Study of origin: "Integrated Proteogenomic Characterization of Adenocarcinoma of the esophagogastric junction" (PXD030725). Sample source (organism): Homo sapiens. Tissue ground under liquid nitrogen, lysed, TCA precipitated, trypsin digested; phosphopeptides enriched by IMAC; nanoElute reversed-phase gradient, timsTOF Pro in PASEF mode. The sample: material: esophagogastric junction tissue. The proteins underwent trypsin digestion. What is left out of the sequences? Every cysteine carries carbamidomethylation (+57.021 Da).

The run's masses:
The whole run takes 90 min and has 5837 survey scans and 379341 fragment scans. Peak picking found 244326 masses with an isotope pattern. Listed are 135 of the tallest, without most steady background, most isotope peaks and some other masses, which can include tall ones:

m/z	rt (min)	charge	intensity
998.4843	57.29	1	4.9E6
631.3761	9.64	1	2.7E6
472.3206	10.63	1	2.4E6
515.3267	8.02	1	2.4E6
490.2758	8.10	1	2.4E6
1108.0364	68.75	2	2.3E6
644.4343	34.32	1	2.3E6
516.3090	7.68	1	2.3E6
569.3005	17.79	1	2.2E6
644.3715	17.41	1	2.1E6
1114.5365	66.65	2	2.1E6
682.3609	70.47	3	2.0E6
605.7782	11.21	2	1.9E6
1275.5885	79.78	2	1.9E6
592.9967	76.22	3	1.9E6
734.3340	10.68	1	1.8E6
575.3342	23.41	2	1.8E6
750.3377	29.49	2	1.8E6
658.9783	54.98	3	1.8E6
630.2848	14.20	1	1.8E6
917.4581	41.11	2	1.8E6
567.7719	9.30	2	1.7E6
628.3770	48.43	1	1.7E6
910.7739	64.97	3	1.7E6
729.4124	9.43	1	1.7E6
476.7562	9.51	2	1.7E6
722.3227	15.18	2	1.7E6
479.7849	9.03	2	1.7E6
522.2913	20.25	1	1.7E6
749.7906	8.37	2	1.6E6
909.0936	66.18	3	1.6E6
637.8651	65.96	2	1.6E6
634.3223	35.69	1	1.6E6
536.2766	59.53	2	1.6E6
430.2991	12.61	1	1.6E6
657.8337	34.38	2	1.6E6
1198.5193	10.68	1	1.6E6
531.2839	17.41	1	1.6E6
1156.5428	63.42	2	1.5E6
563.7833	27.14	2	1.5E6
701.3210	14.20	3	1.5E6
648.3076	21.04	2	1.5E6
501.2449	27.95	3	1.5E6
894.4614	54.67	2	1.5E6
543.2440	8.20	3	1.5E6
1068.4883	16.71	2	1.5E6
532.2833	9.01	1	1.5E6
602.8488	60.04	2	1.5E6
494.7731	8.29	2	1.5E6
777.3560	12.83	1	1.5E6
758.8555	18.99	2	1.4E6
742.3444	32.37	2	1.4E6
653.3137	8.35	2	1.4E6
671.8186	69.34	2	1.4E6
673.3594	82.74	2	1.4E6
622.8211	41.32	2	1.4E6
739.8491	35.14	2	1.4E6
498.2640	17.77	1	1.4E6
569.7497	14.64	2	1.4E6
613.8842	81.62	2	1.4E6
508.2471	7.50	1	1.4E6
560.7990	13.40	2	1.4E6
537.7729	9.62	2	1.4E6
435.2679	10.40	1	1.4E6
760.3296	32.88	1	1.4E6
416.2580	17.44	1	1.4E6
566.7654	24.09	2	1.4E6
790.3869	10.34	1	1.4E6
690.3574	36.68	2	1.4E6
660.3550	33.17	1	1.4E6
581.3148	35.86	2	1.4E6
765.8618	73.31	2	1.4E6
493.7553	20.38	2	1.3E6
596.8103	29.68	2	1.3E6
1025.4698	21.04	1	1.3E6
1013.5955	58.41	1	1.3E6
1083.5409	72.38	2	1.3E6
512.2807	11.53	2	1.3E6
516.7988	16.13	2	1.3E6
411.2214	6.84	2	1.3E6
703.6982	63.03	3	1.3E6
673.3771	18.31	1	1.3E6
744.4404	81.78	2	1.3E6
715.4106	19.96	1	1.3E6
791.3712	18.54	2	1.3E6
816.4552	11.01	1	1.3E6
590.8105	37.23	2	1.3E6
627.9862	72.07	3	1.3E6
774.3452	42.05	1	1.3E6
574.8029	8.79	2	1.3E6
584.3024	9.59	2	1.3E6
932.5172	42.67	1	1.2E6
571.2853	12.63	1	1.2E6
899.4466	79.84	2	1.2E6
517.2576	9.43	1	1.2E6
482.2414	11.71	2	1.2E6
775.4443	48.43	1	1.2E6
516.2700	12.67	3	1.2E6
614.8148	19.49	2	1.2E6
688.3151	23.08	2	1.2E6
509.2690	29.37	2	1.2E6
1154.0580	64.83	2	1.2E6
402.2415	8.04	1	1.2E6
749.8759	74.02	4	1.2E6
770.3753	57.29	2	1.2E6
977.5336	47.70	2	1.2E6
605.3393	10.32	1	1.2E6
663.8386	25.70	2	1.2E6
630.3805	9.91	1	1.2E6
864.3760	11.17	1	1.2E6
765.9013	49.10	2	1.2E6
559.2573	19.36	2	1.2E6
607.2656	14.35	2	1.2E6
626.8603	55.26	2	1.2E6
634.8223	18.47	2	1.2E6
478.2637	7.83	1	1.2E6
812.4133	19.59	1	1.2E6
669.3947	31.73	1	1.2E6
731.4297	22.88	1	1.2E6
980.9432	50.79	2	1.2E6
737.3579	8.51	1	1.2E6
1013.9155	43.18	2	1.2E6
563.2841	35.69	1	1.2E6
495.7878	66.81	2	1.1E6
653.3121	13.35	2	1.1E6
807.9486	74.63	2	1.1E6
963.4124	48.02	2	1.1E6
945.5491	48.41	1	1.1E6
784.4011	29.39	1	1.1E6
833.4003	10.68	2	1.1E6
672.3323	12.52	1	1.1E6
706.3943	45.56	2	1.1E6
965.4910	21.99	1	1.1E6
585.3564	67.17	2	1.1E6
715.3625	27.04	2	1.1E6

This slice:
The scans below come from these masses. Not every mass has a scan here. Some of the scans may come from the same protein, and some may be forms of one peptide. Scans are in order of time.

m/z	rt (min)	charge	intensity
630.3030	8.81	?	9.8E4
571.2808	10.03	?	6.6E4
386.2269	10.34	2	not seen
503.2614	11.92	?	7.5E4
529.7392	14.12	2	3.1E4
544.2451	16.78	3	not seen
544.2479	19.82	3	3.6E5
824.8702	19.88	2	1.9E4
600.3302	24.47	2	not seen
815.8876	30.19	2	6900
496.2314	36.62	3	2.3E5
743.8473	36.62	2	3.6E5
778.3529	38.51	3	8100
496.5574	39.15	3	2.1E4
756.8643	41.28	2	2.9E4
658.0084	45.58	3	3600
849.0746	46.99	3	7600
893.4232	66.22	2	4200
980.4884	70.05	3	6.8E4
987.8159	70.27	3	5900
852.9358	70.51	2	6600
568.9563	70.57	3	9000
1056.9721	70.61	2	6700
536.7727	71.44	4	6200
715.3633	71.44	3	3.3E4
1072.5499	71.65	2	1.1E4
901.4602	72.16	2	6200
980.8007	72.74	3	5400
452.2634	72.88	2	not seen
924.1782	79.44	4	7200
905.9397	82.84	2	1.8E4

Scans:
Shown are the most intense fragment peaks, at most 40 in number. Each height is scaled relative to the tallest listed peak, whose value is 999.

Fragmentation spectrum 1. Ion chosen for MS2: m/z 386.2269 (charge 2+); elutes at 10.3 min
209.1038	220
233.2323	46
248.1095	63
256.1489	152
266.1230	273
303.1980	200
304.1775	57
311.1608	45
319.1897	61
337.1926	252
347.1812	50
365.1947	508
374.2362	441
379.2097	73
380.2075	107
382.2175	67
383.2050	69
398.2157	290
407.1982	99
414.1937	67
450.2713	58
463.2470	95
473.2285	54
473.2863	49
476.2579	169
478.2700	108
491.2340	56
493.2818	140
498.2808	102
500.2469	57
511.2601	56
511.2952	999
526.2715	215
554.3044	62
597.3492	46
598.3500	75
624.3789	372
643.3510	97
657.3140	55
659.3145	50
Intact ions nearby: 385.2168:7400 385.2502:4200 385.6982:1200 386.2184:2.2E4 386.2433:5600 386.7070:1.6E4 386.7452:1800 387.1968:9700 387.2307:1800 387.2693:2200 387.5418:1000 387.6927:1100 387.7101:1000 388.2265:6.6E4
Putative IDs:
1) FIHAGVK 99%
Protein: Serine/threonine-protein phosphatase CPPED1 (CPPED1, Q9BRF8)
Marked peaks: 256.1489 y5++, 266.1230 internal HAG, 303.1980 y3+, 304.1775 y6-NH3++, 374.2362 y4+, 380.2075 b3-H2O+, 398.2157 b3+, 498.2808 a5+, 511.2952 y5+, 526.2715 b5+, 624.3789 y6+

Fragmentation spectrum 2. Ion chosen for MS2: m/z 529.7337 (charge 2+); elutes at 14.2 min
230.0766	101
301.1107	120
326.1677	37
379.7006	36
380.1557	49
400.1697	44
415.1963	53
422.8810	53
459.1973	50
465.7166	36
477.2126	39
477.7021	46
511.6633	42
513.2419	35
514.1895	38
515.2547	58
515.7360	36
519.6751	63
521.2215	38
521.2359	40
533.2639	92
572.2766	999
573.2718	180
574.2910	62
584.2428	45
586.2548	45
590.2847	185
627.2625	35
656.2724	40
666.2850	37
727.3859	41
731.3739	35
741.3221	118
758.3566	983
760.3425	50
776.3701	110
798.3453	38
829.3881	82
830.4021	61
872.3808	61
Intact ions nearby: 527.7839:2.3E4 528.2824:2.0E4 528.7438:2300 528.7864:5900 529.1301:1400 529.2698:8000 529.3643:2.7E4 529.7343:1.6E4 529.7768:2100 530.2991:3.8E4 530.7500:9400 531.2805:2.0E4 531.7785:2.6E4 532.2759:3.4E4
Putative IDs: not identified

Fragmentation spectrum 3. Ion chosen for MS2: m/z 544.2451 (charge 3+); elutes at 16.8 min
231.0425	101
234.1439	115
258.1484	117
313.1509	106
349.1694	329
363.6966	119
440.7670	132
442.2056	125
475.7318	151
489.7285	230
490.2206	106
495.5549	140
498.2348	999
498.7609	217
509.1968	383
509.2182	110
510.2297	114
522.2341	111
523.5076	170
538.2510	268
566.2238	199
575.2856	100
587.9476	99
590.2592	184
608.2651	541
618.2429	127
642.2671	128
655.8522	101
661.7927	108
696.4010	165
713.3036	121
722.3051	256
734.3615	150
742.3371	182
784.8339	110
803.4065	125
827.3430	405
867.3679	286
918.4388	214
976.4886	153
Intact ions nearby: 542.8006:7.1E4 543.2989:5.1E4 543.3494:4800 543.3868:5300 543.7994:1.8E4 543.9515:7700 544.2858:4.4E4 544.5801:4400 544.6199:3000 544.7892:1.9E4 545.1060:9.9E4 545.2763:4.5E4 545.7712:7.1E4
Putative IDs:
1) FNAHGDANTIVCN[Ammonia-loss]SK 40%
Protein: Galectin-1 (LGALS1, P09382), if the peptide is right
Marked peaks: 234.1439 y2+, 313.1509 y3-H2O+, 538.2510 parent-H2O+++, 590.2592 y5+, 642.2671 b6+, 713.3036 b7+, 742.3371 y14++, 827.3430 b8+, 918.4388 y8+

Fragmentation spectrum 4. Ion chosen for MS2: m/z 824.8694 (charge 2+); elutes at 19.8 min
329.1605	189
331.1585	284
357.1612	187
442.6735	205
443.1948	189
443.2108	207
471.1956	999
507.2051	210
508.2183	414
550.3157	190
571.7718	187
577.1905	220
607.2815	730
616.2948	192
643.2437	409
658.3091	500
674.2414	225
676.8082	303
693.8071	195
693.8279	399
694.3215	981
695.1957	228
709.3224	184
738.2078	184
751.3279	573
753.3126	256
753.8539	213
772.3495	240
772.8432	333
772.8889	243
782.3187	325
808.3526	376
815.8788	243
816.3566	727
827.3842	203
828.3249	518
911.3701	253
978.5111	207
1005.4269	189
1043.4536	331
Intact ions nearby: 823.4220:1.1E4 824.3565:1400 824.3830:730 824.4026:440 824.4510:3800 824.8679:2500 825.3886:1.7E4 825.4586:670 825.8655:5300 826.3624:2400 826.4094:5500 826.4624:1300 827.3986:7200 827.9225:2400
Putative IDs:
1) FN[Deamidated]AHGDANTIVCNSK 98%
Protein: Galectin-1 (LGALS1, P09382)
Marked peaks: 331.1585 y3-NH3+, 471.1956 b4+, 508.2183 y4+, 607.2815 y5+, 643.2437 b6+, 658.3091 y12++, 693.8279 y13++, 751.3279 y14++, 815.8788 parent-H2O++, 816.3566 parent-NH3++, 828.3249 b8+, 911.3701 b9-H2O+

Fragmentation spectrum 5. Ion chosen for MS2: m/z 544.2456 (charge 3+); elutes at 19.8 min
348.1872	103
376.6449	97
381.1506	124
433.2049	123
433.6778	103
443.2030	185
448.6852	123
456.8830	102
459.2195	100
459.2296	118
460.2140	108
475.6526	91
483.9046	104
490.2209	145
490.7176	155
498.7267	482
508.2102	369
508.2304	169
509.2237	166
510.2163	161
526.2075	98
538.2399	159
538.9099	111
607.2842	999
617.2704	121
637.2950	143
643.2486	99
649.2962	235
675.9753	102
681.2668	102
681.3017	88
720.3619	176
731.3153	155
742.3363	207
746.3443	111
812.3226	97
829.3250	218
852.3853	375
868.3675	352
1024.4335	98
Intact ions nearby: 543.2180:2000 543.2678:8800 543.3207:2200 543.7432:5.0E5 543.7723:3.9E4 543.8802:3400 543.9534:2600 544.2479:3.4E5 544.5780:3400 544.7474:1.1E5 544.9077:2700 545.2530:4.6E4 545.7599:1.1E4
Putative IDs:
1) FN[Ammonia-loss]AHGDANTIVCNSK 20%
2) FNAHGDAN[Ammonia-loss]TIVCNSK 15%
The site of the modification is ambiguous.
Protein: Galectin-1 (LGALS1, P09382), if the peptide is right
Marked peaks under the best match: 348.1872 y3+, 381.1506 internal AHGD, 459.2296 y8-H2O++, 508.2102 y4+, 510.2163 b5+, 538.2399 parent-H2O+++, 607.2842 y5+, 649.2962 y12-H2O++, 720.3619 y6+, 742.3363 y14++, 1024.4335 b10+

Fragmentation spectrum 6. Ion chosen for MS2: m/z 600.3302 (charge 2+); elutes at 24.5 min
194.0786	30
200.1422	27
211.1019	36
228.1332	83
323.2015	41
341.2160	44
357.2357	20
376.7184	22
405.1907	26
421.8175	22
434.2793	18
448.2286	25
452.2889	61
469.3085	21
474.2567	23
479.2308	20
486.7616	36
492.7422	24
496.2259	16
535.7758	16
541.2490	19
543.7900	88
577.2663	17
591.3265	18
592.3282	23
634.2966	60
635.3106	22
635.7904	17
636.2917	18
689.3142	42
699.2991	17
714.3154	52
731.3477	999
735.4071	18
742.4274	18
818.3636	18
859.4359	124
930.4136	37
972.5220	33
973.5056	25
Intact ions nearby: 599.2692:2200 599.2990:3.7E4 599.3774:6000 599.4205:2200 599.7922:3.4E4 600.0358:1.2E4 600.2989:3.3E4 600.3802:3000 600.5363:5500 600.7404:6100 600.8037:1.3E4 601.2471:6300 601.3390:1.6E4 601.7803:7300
Putative IDs:
1) LNLKPGECLR 99%
Protein: Galectin-1 (LGALS1, P09382)
Marked peaks: 200.1422 a2+, 228.1332 b2+, 323.2015 b3-H2O+, 341.2160 b3+, 376.7184 b7++, 448.2286 y3+, 452.2889 b4-NH3+, 469.3085 b4+, 486.7616 y8++, 543.7900 y9++, 577.2663 y4+, 591.3265 parent-H2O++, 634.2966 y5+, 714.3154 y6-NH3+, 731.3477 y6+, 735.4071 b7-NH3+, 859.4359 y7+, 972.5220 y8+

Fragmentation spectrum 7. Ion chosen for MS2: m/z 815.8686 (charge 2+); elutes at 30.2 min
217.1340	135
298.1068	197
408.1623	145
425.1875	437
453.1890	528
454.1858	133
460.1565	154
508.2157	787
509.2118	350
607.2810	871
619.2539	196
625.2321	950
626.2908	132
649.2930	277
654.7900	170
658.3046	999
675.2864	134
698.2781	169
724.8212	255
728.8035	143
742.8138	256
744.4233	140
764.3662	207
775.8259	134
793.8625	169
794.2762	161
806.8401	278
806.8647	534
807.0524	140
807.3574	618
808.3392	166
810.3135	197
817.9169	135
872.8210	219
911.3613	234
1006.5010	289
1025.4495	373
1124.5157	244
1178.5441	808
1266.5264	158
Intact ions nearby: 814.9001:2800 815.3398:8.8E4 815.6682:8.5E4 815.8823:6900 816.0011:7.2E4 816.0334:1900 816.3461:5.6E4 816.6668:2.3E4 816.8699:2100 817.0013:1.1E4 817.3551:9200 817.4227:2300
Relative to scan 4, the neutral mass is about 18.00 Da lighter. The peaks in common include scan 4's y4+, y5+ and y12++. Shifted by that mass: scan 4's b4+ to 453.1890, b6+ to 625.2321, b8+ to 810.3135.
Putative IDs:
1) FN[Ammonia-loss]AHGDANTIVCNSK 70%
Protein: Galectin-1 (LGALS1, P09382), if the peptide is right
Marked peaks: 453.1890 b4+, 508.2157 y4+, 607.2810 y5+, 625.2321 b6+, 649.2930 y12-H2O++, 658.3046 y12++, 742.8138 b14++, 806.8647 parent-H2O++, 807.3574 parent-NH3++, 810.3135 b8+, 911.3613 b9+, 1006.5010 y9+, 1178.5441 y11+, 1266.5264 b12-NH3+

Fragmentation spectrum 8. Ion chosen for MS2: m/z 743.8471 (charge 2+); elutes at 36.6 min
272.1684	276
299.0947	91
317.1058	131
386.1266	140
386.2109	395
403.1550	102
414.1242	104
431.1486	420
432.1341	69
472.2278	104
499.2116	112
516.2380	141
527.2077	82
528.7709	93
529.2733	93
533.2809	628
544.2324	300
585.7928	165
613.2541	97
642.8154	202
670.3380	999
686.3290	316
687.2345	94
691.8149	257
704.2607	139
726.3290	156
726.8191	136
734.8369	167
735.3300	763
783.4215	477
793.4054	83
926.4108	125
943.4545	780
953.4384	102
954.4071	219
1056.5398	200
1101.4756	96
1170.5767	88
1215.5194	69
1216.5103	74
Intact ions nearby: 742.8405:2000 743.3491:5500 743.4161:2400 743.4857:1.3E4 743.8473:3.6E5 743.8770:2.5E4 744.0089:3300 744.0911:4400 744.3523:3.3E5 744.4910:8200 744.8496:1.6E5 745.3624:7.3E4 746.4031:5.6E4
Putative IDs:
1) DSNNLCLHFNPR 99%
Protein: Galectin-1 (LGALS1, P09382)
Marked peaks: 272.1684 y2+, 299.0947 b3-H2O+, 317.1058 b3+, 386.2109 y3+, 403.1550 a4+, 414.1242 b4-NH3+, 431.1486 b4+, 472.2278 y7++, 516.2380 a5+, 527.2077 b5-NH3+, 528.7709 y8++, 529.2733 y8++ isotope, 533.2809 y4+, 544.2324 b5+, 585.7928 y9++, 642.8154 y10++, 670.3380 y5+, 686.3290 y11++, 687.2345 b6-NH3+, 704.2607 b6+, 734.8369 parent-H2O++, 735.3300 parent-NH3++, 783.4215 y6+, 926.4108 y7-NH3+, 943.4545 y7+, 954.4071 b8+, 1056.5398 y8+, 1101.4756 b9+, 1170.5767 y9+, 1215.5194 b10+

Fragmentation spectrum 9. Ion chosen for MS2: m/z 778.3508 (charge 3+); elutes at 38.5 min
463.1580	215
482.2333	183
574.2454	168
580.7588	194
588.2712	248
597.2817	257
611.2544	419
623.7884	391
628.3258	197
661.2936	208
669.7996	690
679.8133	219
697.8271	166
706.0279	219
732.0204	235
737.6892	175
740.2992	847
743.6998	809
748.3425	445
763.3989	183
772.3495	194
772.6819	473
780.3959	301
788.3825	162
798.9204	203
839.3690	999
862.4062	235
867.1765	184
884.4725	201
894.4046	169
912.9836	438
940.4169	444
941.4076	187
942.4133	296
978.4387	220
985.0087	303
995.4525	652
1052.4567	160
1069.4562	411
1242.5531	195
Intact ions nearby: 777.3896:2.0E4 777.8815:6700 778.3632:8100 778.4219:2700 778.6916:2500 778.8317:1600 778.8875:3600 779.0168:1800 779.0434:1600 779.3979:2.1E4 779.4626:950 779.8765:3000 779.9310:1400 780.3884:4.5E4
Putative IDs:
1) VSGNHDIGNTPTAETVEEFCR 90%
Protein: Serine/threonine-protein phosphatase CPPED1 (CPPED1, Q9BRF8)
Marked peaks: 588.2712 b12-H2O++, 597.2817 b12++, 611.2544 y4+, 623.7884 b13-H2O++, 661.2936 y11-NH3++, 669.7996 y11++, 740.2992 y5+, 772.3495 parent-H2O+++, 772.6819 parent-NH3+++, 788.3825 b16-H2O++, 839.3690 y6+, 862.4062 y15++, 894.4046 b9+, 940.4169 y7+, 978.4387 b10-NH3+, 995.4525 b10+, 1069.4562 y8+

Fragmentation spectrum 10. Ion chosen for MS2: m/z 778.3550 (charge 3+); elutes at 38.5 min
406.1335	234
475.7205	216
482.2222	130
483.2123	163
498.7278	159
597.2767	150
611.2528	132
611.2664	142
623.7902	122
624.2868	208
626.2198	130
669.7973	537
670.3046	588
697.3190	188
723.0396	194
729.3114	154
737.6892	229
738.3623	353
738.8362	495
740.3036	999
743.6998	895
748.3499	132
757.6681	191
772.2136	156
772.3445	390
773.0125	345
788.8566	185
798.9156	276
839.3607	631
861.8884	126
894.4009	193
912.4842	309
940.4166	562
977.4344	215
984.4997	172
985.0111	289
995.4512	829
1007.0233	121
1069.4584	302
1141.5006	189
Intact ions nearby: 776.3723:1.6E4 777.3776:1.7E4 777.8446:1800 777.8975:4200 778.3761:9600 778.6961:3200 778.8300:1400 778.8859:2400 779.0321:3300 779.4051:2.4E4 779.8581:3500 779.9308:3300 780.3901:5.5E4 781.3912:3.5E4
Same precursor as scan 9 and at about the same time. The peaks in common include scan 9's b10+, b12++, y4+, y5+, y6+, y7+, y8+ and y11++.
Putative IDs:
1) VSGNHDIGNTPTAETVEEFCR 90%
Protein: Serine/threonine-protein phosphatase CPPED1 (CPPED1, Q9BRF8)
Marked peaks: 482.2222 y3+, 597.2767 b12++, 611.2664 y4+, 623.7902 b13-H2O++, 624.2868 b13-NH3++, 669.7973 y11++, 670.3046 y11++ isotope, 697.3190 b14++, 738.8362 b15-H2O++, 740.3036 y5+, 772.3445 parent-H2O+++, 788.8566 b16-NH3++, 839.3607 y6+, 861.8884 b17++, 894.4009 b9+, 940.4166 y7+, 977.4344 b10-H2O+, 995.4512 b10+, 1069.4584 y8+

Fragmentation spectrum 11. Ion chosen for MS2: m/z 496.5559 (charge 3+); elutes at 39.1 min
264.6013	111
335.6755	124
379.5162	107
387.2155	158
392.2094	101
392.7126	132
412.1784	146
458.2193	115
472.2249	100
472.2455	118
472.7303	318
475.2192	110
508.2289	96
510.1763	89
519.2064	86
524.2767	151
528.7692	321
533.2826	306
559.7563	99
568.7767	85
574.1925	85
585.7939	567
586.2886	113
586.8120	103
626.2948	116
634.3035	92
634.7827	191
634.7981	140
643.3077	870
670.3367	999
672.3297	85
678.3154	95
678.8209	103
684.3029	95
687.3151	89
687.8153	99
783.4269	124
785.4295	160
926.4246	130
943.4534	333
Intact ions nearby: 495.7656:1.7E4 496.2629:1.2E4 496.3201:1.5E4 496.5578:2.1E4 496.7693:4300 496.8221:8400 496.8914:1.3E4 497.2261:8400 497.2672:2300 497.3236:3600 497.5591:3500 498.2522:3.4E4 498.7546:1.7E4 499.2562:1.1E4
Against scan 8, this peptide measures about 0.97 Da heavier. Shared peaks include that scan's y4+, y5+, y6+, y7+, y7++, y8++ and y9++. Moved by the same mass, divided by the ion's charge: scan 8's y10++ to 643.3077.
Putative IDs:
1) DSN[Deamidated]NLCLHFNPR 70%
2) DSNN[Deamidated]LCLHFNPR 25%
The site of the modification is ambiguous.
Protein: Galectin-1 (LGALS1, P09382)
Marked peaks under the best match: 335.6755 y5++, 392.2094 y6++, 458.2193 y11+++, 472.2249 y7++, 528.7692 y8++, 533.2826 y4+, 585.7939 y9++, 634.7981 y10-NH3++, 643.3077 y10++, 670.3367 y5+, 678.3154 y11-NH3++, 678.8209 y11-NH3++ isotope, 783.4269 y6+, 926.4246 y7-NH3+, 943.4534 y7+

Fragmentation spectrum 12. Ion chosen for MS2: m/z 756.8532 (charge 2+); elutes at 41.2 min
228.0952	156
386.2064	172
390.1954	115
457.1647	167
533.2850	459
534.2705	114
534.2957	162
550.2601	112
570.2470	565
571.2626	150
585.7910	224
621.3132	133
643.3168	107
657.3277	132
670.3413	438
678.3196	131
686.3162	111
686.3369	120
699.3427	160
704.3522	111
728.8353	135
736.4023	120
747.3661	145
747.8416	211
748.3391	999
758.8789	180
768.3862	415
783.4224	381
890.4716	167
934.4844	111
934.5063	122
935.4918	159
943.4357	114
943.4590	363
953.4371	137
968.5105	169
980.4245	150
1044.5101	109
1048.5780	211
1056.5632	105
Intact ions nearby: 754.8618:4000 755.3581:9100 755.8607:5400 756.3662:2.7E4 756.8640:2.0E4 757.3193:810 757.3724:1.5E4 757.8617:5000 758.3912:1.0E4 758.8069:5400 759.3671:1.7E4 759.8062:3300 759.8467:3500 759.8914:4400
Compared with scan 8, this peptide measures about 26.01 Da heavier. Recurring here: that scan's y4+, y5+, y6+, y7+, y9++ and y11++. Moved by the same mass: scan 8's b4+ to 457.1647, b5+ to 570.2470, b8+ to 980.4245.
Putative IDs:
1) [Delta:H(2)C(2)]-DSNNLCLHFNPR 80%
Protein: Galectin-1 (LGALS1, P09382), if the peptide is right
Marked peaks: 457.1647 b4+, 533.2850 y4+, 570.2470 b5+, 585.7910 y9++, 670.3413 y5+, 686.3369 y11++, 747.8416 parent-H2O++, 748.3391 parent-NH3++, 783.4224 y6+, 943.4590 y7+, 980.4245 b8+

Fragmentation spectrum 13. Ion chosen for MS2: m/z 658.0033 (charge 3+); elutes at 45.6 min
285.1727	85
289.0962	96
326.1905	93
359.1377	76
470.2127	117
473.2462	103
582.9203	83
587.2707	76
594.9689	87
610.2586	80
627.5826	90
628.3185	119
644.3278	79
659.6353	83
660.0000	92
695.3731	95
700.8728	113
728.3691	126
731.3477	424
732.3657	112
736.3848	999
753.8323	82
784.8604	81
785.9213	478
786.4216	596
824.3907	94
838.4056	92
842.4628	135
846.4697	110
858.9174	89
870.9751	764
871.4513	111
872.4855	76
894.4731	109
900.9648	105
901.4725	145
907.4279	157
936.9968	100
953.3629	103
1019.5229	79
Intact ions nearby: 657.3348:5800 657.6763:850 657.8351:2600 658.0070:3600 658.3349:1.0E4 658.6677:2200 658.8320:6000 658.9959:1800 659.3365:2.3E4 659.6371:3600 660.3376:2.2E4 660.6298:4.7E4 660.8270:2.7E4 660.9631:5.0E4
Putative IDs:
1) ACGLVASNLNLKPGECLR 90%
Protein: Galectin-1 (LGALS1, P09382)
Marked peaks: 289.0962 b3+, 700.8728 y12++, 731.3477 y6+, 736.3848 y13++, 785.9213 y14++, 786.4216 y14++ isotope, 842.4628 y15++, 870.9751 y16++

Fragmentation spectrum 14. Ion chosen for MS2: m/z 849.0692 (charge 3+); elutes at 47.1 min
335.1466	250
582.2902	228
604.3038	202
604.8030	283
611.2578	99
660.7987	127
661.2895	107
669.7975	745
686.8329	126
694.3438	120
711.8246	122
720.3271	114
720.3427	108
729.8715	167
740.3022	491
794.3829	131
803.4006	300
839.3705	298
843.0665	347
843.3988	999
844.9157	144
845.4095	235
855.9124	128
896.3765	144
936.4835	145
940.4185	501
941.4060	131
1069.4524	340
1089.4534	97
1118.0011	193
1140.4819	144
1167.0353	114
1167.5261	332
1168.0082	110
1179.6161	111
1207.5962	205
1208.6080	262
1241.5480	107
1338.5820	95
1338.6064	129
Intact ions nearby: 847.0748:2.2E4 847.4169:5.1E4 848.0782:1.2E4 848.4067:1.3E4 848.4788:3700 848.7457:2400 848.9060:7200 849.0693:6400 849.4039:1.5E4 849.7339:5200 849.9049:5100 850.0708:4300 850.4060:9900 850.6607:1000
Against scan 10, this peptide measures about 212.14 Da heavier. The peaks in common include that scan's y4+, y5+, y6+, y7+, y8+ and y11++. Shifted by that mass, divided by the ion's charge: that scan's b10+ to 1207.5962 (b12+ here), b14++ to 803.4006 (b16++ here).
Putative IDs:
1) VLVSGNHDIGNTPTAETVEEFCR 99%
Protein: Serine/threonine-protein phosphatase CPPED1 (CPPED1, Q9BRF8)
Marked peaks: 335.1466 y2+, 604.3038 b12++, 604.8030 b12++ isotope, 611.2578 y4+, 660.7987 y11-H2O++, 661.2895 y11-NH3++, 669.7975 y11++, 694.3438 b14-H2O++, 711.8246 y12-NH3++, 720.3271 y12++, 729.8715 b15-H2O++, 740.3022 y5+, 794.3829 b16-H2O++, 803.4006 b16++, 839.3705 y6+, 843.0665 parent-H2O+++, 843.3988 parent-NH3+++, 844.9157 b17-H2O++, 845.4095 b17-NH3++, 940.4185 y7+, 1069.4524 y8+, 1140.4819 y9+, 1167.0353 y21++, 1179.6161 a12+, 1207.5962 b12+, 1208.6080 b12+ isotope, 1241.5480 y10+, 1338.6064 y11+

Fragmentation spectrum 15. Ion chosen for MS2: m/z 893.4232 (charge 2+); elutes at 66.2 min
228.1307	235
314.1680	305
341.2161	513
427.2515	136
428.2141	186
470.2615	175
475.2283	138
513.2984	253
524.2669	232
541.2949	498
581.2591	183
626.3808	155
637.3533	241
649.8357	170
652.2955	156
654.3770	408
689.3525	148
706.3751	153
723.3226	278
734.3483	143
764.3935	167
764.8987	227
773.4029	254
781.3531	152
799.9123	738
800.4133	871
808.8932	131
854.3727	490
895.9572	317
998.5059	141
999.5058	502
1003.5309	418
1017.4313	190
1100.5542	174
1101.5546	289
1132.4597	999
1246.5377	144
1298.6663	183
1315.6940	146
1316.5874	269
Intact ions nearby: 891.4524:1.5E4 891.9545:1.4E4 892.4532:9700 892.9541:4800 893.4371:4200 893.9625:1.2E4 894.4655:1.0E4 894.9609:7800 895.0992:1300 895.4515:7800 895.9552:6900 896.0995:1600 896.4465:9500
Putative IDs:
1) LNLEAIN[Deamidated]YMAADGDFK 98%
Protein: Galectin-1 (LGALS1, P09382)
Marked peaks: 228.1307 b2+, 314.1680 internal LEA, 341.2161 b3+, 427.2515 internal LEAI, 428.2141 internal NLEA, 470.2615 b4+, 513.2984 a5+, 524.2669 b5-NH3+, 541.2949 b5+, 581.2591 y5+, 637.3533 b6-NH3+, 652.2955 y6+, 654.3770 b6+, 723.3226 y7+, 854.3727 y8+, 1017.4313 y9+, 1132.4597 y10+, 1316.5874 y12+

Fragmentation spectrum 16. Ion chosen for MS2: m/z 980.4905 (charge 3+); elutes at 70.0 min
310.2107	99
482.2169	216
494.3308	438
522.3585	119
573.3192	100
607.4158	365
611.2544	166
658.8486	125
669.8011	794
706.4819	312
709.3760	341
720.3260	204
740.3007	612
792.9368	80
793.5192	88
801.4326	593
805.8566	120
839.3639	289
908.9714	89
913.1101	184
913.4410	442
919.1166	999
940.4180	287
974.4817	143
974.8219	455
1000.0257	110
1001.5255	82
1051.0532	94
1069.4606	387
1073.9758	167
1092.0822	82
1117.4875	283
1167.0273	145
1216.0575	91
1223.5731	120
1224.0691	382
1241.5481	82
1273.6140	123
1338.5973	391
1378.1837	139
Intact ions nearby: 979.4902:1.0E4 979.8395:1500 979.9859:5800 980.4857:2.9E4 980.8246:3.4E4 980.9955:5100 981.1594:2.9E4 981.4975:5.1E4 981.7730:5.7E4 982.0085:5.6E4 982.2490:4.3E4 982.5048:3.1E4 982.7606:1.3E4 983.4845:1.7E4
Against scan 14, this peptide measures about 394.26 Da heavier. Recurring here: that scan's y6+, y7+, y8+, y10+, y11+, y11++, y12++ and y21++. Shifted by that mass, divided by the ion's charge: scan 14's b12++ to 801.4326 (b16++ here).
Putative IDs:
1) AIPLVLVSGNHDIGNTPTAETVEEFCR 99%
Protein: Serine/threonine-protein phosphatase CPPED1 (CPPED1, Q9BRF8)
Marked peaks: 310.2107 internal PLV, 482.2169 y3+, 494.3308 b5+, 607.4158 b6+, 611.2544 y4+, 669.8011 y11++, 706.4819 b7+, 720.3260 y12++, 740.3007 y5+, 793.5192 b8+, 801.4326 b16++, 805.8566 y14++, 839.3639 y6+, 919.1166 y25+++, 940.4180 y7+, 974.4817 parent-H2O+++, 974.8219 parent-NH3+++, 1051.0532 b21++, 1069.4606 y8+, 1073.9758 y19++, 1092.0822 b22-NH3++, 1117.4875 y20++, 1167.0273 y21++, 1223.5731 y22++, 1241.5481 y10+, 1338.5973 y11+, 1378.1837 y25++

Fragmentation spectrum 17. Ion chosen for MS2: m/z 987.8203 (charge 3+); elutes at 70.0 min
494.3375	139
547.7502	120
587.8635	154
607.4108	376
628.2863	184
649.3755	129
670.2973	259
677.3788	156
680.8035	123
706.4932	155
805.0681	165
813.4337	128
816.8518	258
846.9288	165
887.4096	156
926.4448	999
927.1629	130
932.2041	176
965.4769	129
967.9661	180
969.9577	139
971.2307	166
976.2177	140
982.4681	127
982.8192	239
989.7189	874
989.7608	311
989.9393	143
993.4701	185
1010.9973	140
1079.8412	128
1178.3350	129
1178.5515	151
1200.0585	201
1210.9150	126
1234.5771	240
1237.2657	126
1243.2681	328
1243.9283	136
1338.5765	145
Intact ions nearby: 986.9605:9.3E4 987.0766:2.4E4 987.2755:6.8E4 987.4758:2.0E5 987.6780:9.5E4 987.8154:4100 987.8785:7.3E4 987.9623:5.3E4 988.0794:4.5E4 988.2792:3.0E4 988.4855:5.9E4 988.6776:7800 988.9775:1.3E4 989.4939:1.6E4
Putative IDs: unidentified

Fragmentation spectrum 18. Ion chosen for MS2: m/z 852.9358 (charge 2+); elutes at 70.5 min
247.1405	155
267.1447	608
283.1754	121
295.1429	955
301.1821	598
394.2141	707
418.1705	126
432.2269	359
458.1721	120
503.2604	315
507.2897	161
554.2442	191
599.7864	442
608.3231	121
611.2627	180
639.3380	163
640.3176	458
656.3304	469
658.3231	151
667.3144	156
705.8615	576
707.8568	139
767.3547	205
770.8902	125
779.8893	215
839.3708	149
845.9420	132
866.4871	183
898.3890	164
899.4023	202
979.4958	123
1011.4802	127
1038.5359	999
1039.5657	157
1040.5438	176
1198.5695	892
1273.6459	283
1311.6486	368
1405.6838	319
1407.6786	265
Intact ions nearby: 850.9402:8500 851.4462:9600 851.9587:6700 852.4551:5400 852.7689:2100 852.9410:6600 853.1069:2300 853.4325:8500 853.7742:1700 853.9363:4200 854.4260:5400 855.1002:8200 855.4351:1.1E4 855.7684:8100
Putative IDs:
1) FFVLCGDLIHAMPGK 99%
Protein: Serine/threonine-protein phosphatase CPPED1 (CPPED1, Q9BRF8)
Marked peaks: 247.1405 internal FV, 267.1447 a2+, 283.1754 y3-H2O+, 295.1429 b2+, 301.1821 y3+, 394.2141 b3+, 432.2269 y4+, 503.2604 y5+, 507.2897 b4+, 599.7864 y11++, 640.3176 y6+, 656.3304 y12++, 667.3144 b5+, 705.8615 y13++, 779.8893 b14++, 839.3708 b7+, 866.4871 y8+, 1038.5359 y10+, 1198.5695 y11+, 1273.6459 b11+, 1311.6486 y12+

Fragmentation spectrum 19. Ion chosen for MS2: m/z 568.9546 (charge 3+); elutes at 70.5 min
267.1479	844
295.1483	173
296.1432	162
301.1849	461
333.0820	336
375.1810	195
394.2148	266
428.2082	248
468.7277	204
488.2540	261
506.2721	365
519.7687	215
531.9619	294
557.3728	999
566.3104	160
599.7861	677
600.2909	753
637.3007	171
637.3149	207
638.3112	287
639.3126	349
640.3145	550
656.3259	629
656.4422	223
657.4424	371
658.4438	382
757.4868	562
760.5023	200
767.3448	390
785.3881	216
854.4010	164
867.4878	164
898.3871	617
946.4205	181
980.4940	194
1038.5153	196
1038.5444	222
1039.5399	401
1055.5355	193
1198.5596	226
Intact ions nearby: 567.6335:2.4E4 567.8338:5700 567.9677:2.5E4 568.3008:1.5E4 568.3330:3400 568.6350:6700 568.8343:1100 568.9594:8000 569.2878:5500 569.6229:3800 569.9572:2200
Same neutral mass as scan 18, at another charge and at about the same time. Recurring here: scan 18's b2+, b3+, y3+, y6+, y10+, y11+, y11++ and y12++.
Putative IDs:
1) FFVLCGDLIHAMPGK 99%
Protein: Serine/threonine-protein phosphatase CPPED1 (CPPED1, Q9BRF8)
Marked peaks: 267.1479 a2+, 295.1483 b2+, 301.1849 y3+, 333.0820 internal CGD, 394.2148 b3+, 519.7687 y10++, 599.7861 y11++, 600.2909 y11++ isotope, 637.3149 b11++, 640.3145 y6+, 656.3259 y12++, 1038.5444 y10+, 1198.5596 y11+

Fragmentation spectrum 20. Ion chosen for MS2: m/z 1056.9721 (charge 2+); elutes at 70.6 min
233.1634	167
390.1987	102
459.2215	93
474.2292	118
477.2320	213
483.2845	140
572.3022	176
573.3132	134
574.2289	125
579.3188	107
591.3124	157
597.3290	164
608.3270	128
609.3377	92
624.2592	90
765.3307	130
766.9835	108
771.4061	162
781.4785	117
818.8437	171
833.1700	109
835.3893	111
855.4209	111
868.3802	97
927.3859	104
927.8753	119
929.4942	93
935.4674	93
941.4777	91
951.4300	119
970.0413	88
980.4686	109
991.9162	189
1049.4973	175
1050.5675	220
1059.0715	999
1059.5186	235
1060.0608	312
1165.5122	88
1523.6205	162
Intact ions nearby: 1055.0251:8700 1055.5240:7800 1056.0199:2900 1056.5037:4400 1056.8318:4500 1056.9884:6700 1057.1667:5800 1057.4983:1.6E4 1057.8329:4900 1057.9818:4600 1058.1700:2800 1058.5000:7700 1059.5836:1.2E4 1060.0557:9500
Putative IDs:
1) FLESIDEDDDYYFNLSK 85%
Protein: Serine/threonine-protein phosphatase CPPED1 (CPPED1, Q9BRF8)
Marked peaks: 233.1634 a2+, 390.1987 b3+, 459.2215 b4-H2O+, 477.2320 b4+, 572.3022 b5-H2O+, 591.3124 y5-NH3+, 771.4061 y6+, 818.8437 y13++, 1049.4973 y8+, 1523.6205 y12+

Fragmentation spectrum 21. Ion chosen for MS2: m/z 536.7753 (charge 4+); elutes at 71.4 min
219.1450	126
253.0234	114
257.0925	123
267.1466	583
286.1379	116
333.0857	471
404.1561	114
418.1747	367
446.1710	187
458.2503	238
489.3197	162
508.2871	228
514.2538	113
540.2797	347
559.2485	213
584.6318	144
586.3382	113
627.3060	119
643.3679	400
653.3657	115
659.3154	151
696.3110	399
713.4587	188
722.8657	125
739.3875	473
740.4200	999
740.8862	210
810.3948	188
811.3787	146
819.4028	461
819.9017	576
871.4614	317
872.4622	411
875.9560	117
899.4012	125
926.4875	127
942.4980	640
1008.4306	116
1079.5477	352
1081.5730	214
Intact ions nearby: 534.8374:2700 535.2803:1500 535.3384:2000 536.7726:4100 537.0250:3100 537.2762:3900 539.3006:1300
Compared with scan 18, this peptide measures about 439.22 Da heavier. Moved by the same mass, divided by the ion's charge: scan 18's y4+ to 871.4614 (y7+ here), y6+ to 1079.5477 (y9+ here), y11++ to 819.4028 (y14++ here), y12++ to 875.9560 (y15++ here).
Putative IDs:
1) FFVLCGDLIHAMPGKPWR 99%
Protein: Serine/threonine-protein phosphatase CPPED1 (CPPED1, Q9BRF8)
Marked peaks: 267.1466 a2+, 286.1379 internal GDL, 333.0857 internal CGD, 446.1710 internal LCGD, 458.2503 y3+, 540.2797 y9++, 586.3382 y4+, 643.3679 y5+, 653.3657 y11++, 739.3875 y13++, 740.4200 y6+, 810.3948 y14-H2O++, 819.4028 y14++, 819.9017 y14++ isotope, 871.4614 y7+, 875.9560 y15++, 942.4980 y8+, 1079.5477 y9+

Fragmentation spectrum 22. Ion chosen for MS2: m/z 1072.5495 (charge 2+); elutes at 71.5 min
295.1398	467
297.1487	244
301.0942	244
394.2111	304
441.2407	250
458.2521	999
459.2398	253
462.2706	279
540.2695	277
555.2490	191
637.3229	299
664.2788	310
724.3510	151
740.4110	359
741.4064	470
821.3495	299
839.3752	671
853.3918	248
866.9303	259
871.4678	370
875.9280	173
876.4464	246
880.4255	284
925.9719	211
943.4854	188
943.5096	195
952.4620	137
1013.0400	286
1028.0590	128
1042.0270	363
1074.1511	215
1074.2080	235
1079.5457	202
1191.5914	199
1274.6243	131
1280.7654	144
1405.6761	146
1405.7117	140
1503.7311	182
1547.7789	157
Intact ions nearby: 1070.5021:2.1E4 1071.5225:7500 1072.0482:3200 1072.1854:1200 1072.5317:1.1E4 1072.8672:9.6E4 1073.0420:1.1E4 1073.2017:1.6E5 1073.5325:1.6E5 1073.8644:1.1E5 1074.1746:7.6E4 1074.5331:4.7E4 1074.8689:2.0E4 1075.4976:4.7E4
Same neutral mass as scan 21, at another charge and at about the same time. Recurring here: that scan's y3+, y6+, y7+ and y9+.
Putative IDs:
1) FFVLCGDLIHAMPGKPWR 99%
Protein: Serine/threonine-protein phosphatase CPPED1 (CPPED1, Q9BRF8)
Marked peaks: 295.1398 b2+, 394.2111 b3+, 458.2521 y3+, 637.3229 b11++, 724.3510 b6+, 740.4110 y6+, 821.3495 b7-H2O+, 839.3752 b7+, 866.9303 y15-H2O++, 871.4678 y7+, 952.4620 b8+, 1079.5457 y9+

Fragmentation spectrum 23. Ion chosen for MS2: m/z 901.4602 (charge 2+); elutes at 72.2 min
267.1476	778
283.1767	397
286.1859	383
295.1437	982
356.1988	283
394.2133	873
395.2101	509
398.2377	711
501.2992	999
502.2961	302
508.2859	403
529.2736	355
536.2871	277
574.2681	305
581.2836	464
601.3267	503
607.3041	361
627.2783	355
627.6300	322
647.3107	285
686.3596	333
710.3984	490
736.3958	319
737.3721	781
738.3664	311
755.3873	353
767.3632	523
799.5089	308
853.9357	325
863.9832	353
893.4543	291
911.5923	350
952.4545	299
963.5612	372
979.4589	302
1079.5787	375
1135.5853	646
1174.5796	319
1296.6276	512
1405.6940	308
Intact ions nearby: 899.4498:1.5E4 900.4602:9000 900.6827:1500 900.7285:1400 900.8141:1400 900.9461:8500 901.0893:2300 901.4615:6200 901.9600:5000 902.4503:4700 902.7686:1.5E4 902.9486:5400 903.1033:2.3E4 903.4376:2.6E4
Relative to scan 18, the neutral mass is about 97.05 Da heavier. Recurring here: that scan's b2+ and b3+. Moved by the same mass: scan 18's y3+ to 398.2377 (y4+ here), y4+ to 529.2736 (y5+ here), y6+ to 737.3721 (y7+ here), y10+ to 1135.5853 (y11+ here).
Putative IDs:
1) FFVLCGDLIHAMPGKP 99%
Protein: Serine/threonine-protein phosphatase CPPED1 (CPPED1, Q9BRF8)
Marked peaks: 267.1476 a2+, 283.1767 y3-H2O+, 295.1437 b2+, 394.2133 b3+, 398.2377 y4+, 529.2736 y5+, 737.3721 y7+, 952.4545 b8+, 1135.5853 y11+

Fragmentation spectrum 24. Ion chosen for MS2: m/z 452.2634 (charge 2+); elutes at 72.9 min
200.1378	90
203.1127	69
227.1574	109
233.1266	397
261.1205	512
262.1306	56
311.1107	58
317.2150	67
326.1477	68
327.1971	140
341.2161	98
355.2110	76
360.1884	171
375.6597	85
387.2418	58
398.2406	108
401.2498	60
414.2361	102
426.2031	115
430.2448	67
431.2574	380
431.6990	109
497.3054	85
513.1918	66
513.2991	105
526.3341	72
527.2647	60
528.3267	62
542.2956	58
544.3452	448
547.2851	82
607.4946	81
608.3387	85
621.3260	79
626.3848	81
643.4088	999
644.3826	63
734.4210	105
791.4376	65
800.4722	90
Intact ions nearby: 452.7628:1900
Putative IDs:
1) [Delta:H(2)C(2)]-SFVLNLGK 75%
Protein: Galectin-1 (LGALS1, P09382), if the peptide is right
Marked peaks: 233.1266 a2+, 261.1205 b2+, 317.2150 y3+, 327.1971 internal VLN, 341.2161 internal LNL, 360.1884 b3+, 414.2361 y4-NH3+, 431.2574 y4+, 544.3452 y5+, 626.3848 y6-NH3+, 643.4088 y6+

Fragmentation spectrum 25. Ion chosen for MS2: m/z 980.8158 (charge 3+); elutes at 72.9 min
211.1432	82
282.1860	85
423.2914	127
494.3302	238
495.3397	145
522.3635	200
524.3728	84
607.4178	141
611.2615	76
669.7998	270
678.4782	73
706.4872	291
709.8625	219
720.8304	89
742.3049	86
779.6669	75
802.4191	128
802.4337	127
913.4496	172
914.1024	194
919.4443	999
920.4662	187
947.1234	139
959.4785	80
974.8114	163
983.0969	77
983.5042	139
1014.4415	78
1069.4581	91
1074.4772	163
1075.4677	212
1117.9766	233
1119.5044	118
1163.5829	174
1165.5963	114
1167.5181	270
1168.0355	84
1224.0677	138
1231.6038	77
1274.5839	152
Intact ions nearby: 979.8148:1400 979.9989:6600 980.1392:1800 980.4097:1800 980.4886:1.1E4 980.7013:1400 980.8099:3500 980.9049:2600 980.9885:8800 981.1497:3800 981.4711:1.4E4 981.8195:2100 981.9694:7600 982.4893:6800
Against scan 16, the neutral mass is about 0.98 Da heavier. Recurring here: scan 16's b5+, b6+, b7+, y4+, y8+ and y11++. Moved by the same mass, divided by the ion's charge: scan 16's y19++ to 1074.4772, y20++ to 1117.9766, y21++ to 1167.5181, y22++ to 1224.0677, y25+++ to 919.4443.
Putative IDs:
1) AIPLVLVSGNHDIGN[Deamidated]TPTAETVEEFCR 50%
2) AIPLVLVSGN[Deamidated]HDIGNTPTAETVEEFCR 30%
The site of the modification is ambiguous.
Protein: Serine/threonine-protein phosphatase CPPED1 (CPPED1, Q9BRF8)
Marked peaks under the best match: 282.1860 b3+, 494.3302 b5+, 522.3635 internal PLVLV, 607.4178 b6+, 611.2615 y4+, 669.7998 y11++, 706.4872 b7+, 919.4443 y25+++, 974.8114 parent-H2O+++, 1069.4581 y8+, 1074.4772 y19++, 1117.9766 y20++, 1165.5963 b23++, 1167.5181 y21++, 1224.0677 y22++

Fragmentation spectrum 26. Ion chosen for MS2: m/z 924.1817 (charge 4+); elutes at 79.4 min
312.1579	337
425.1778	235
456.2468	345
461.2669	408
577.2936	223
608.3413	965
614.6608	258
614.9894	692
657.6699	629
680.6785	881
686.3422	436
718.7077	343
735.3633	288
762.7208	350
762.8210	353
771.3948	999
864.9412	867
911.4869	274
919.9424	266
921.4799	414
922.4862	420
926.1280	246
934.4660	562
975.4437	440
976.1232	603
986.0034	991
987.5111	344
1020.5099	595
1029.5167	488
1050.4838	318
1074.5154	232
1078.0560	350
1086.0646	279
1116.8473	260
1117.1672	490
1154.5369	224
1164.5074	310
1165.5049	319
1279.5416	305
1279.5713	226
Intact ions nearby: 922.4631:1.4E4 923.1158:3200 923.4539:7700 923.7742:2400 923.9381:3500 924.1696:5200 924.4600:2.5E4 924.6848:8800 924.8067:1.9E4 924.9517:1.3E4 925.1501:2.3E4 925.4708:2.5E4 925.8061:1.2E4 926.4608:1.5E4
Putative IDs:
1) HCQHAIVFQHIPLFLESIDEDDDYYFNLSK 90%
Protein: Serine/threonine-protein phosphatase CPPED1 (CPPED1, Q9BRF8)
Marked peaks: 425.1778 internal YFN, 461.2669 y4+, 608.3413 y5+, 614.6608 b15+++, 657.6699 b16+++, 686.3422 b11++, 762.7208 b19+++, 771.3948 y6+, 864.9412 b14++, 919.9424 parent-NH3++++, 921.4799 b15++, 934.4660 y7+, 975.4437 b8-H2O+, 986.0034 b16++, 1020.5099 b17-H2O++, 1029.5167 b17++, 1086.0646 b18++, 1164.5074 y9+, 1165.5049 y9+ isotope, 1279.5416 y10+

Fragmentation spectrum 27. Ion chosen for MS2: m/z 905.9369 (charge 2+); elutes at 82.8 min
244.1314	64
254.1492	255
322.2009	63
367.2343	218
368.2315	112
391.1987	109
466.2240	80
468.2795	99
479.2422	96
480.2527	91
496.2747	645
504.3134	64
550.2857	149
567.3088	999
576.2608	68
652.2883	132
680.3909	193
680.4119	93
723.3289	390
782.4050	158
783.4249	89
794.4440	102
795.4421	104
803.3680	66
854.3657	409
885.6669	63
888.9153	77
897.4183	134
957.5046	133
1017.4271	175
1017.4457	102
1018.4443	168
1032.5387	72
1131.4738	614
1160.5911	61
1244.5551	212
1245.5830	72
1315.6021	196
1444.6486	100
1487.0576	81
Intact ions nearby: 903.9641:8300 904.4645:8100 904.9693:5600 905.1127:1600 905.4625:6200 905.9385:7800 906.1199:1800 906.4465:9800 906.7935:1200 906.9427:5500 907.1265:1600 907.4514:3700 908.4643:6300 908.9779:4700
Against scan 15, the neutral mass is about 25.03 Da heavier. The peaks in common include scan 15's y6+, y7+, y8+ and y9+.
Putative IDs:
1) [Delta:H(2)C(2)]-LNLEAINYMAADGDFK 90%
Protein: Galectin-1 (LGALS1, P09382)
Marked peaks: 254.1492 b2+, 367.2343 b3+, 391.1987 y3-H2O+, 466.2240 y4+, 468.2795 a4+, 479.2422 b4-NH3+, 496.2747 b4+, 550.2857 b5-NH3+, 567.3088 b5+, 652.2883 y6+, 680.3909 b6+, 723.3289 y7+, 794.4440 b7+, 795.4421 b7+ isotope, 854.3657 y8+, 897.4183 parent-NH3++, 957.5046 b8+, 1017.4271 y9+, 1131.4738 y10+, 1244.5551 y11+, 1315.6021 y12+, 1444.6486 y13+

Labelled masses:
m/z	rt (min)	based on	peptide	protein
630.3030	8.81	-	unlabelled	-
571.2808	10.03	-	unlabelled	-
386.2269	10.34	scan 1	FIHAGVK	CPPED1
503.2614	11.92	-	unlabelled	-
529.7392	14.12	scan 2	unlabelled	-
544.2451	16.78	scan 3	FNAHGDANTIVCN[Ammonia-loss]SK (only a guess)	LGALS1, if the peptide is right
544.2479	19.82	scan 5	FN[Ammonia-loss]AHGDANTIVCNSK (only a guess)	LGALS1, if the peptide is right
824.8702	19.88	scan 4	FN[Deamidated]AHGDANTIVCNSK	LGALS1
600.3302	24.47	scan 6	LNLKPGECLR	LGALS1
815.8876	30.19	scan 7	FN[Ammonia-loss]AHGDANTIVCNSK (uncertain)	LGALS1, if the peptide is right
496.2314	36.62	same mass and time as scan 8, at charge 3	DSNNLCLHFNPR	LGALS1
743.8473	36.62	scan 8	DSNNLCLHFNPR	LGALS1
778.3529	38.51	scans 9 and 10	VSGNHDIGNTPTAETVEEFCR	CPPED1
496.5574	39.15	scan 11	DSN[Deamidated]NLCLHFNPR (site uncertain)	LGALS1
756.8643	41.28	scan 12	[Delta:H(2)C(2)]-DSNNLCLHFNPR (uncertain)	LGALS1, if the peptide is right
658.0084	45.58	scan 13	ACGLVASNLNLKPGECLR	LGALS1
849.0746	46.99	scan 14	VLVSGNHDIGNTPTAETVEEFCR	CPPED1
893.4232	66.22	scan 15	LNLEAIN[Deamidated]YMAADGDFK	LGALS1
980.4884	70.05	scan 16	AIPLVLVSGNHDIGNTPTAETVEEFCR	CPPED1
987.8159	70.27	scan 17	unlabelled	-
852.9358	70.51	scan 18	FFVLCGDLIHAMPGK	CPPED1
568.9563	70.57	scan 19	FFVLCGDLIHAMPGK	CPPED1
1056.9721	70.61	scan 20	FLESIDEDDDYYFNLSK	CPPED1
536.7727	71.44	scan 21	FFVLCGDLIHAMPGKPWR	CPPED1
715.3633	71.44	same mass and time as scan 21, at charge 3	FFVLCGDLIHAMPGKPWR	CPPED1
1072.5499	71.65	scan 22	FFVLCGDLIHAMPGKPWR	CPPED1
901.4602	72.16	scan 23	FFVLCGDLIHAMPGKP	CPPED1
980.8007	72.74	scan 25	AIPLVLVSGNHDIGN[Deamidated]TPTAETVEEFCR (site uncertain)	CPPED1
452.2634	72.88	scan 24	[Delta:H(2)C(2)]-SFVLNLGK (uncertain)	LGALS1, if the peptide is right
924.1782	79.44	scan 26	HCQHAIVFQHIPLFLESIDEDDDYYFNLSK	CPPED1
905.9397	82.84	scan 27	[Delta:H(2)C(2)]-LNLEAINYMAADGDFK	LGALS1

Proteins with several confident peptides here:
- Scans 1, 9, 10, 14, 16, 18, 19, 20, 21, 22, 23, 25 and 26: 9 peptides of Serine/threonine-protein phosphatase CPPED1 (CPPED1, Q9BRF8). These scans cover residues 84-101, 118-144, 196-225 and 235-241 of its 314 residues.
- Scans 4, 6, 8, 11, 13, 15 and 27: 5 peptides of Galectin-1 (LGALS1, P09382). These scans cover residues 2-19, 38-64 and 113-128 of its 135 residues. Scans 3, 5, 7, 12 and 24 may belong here too.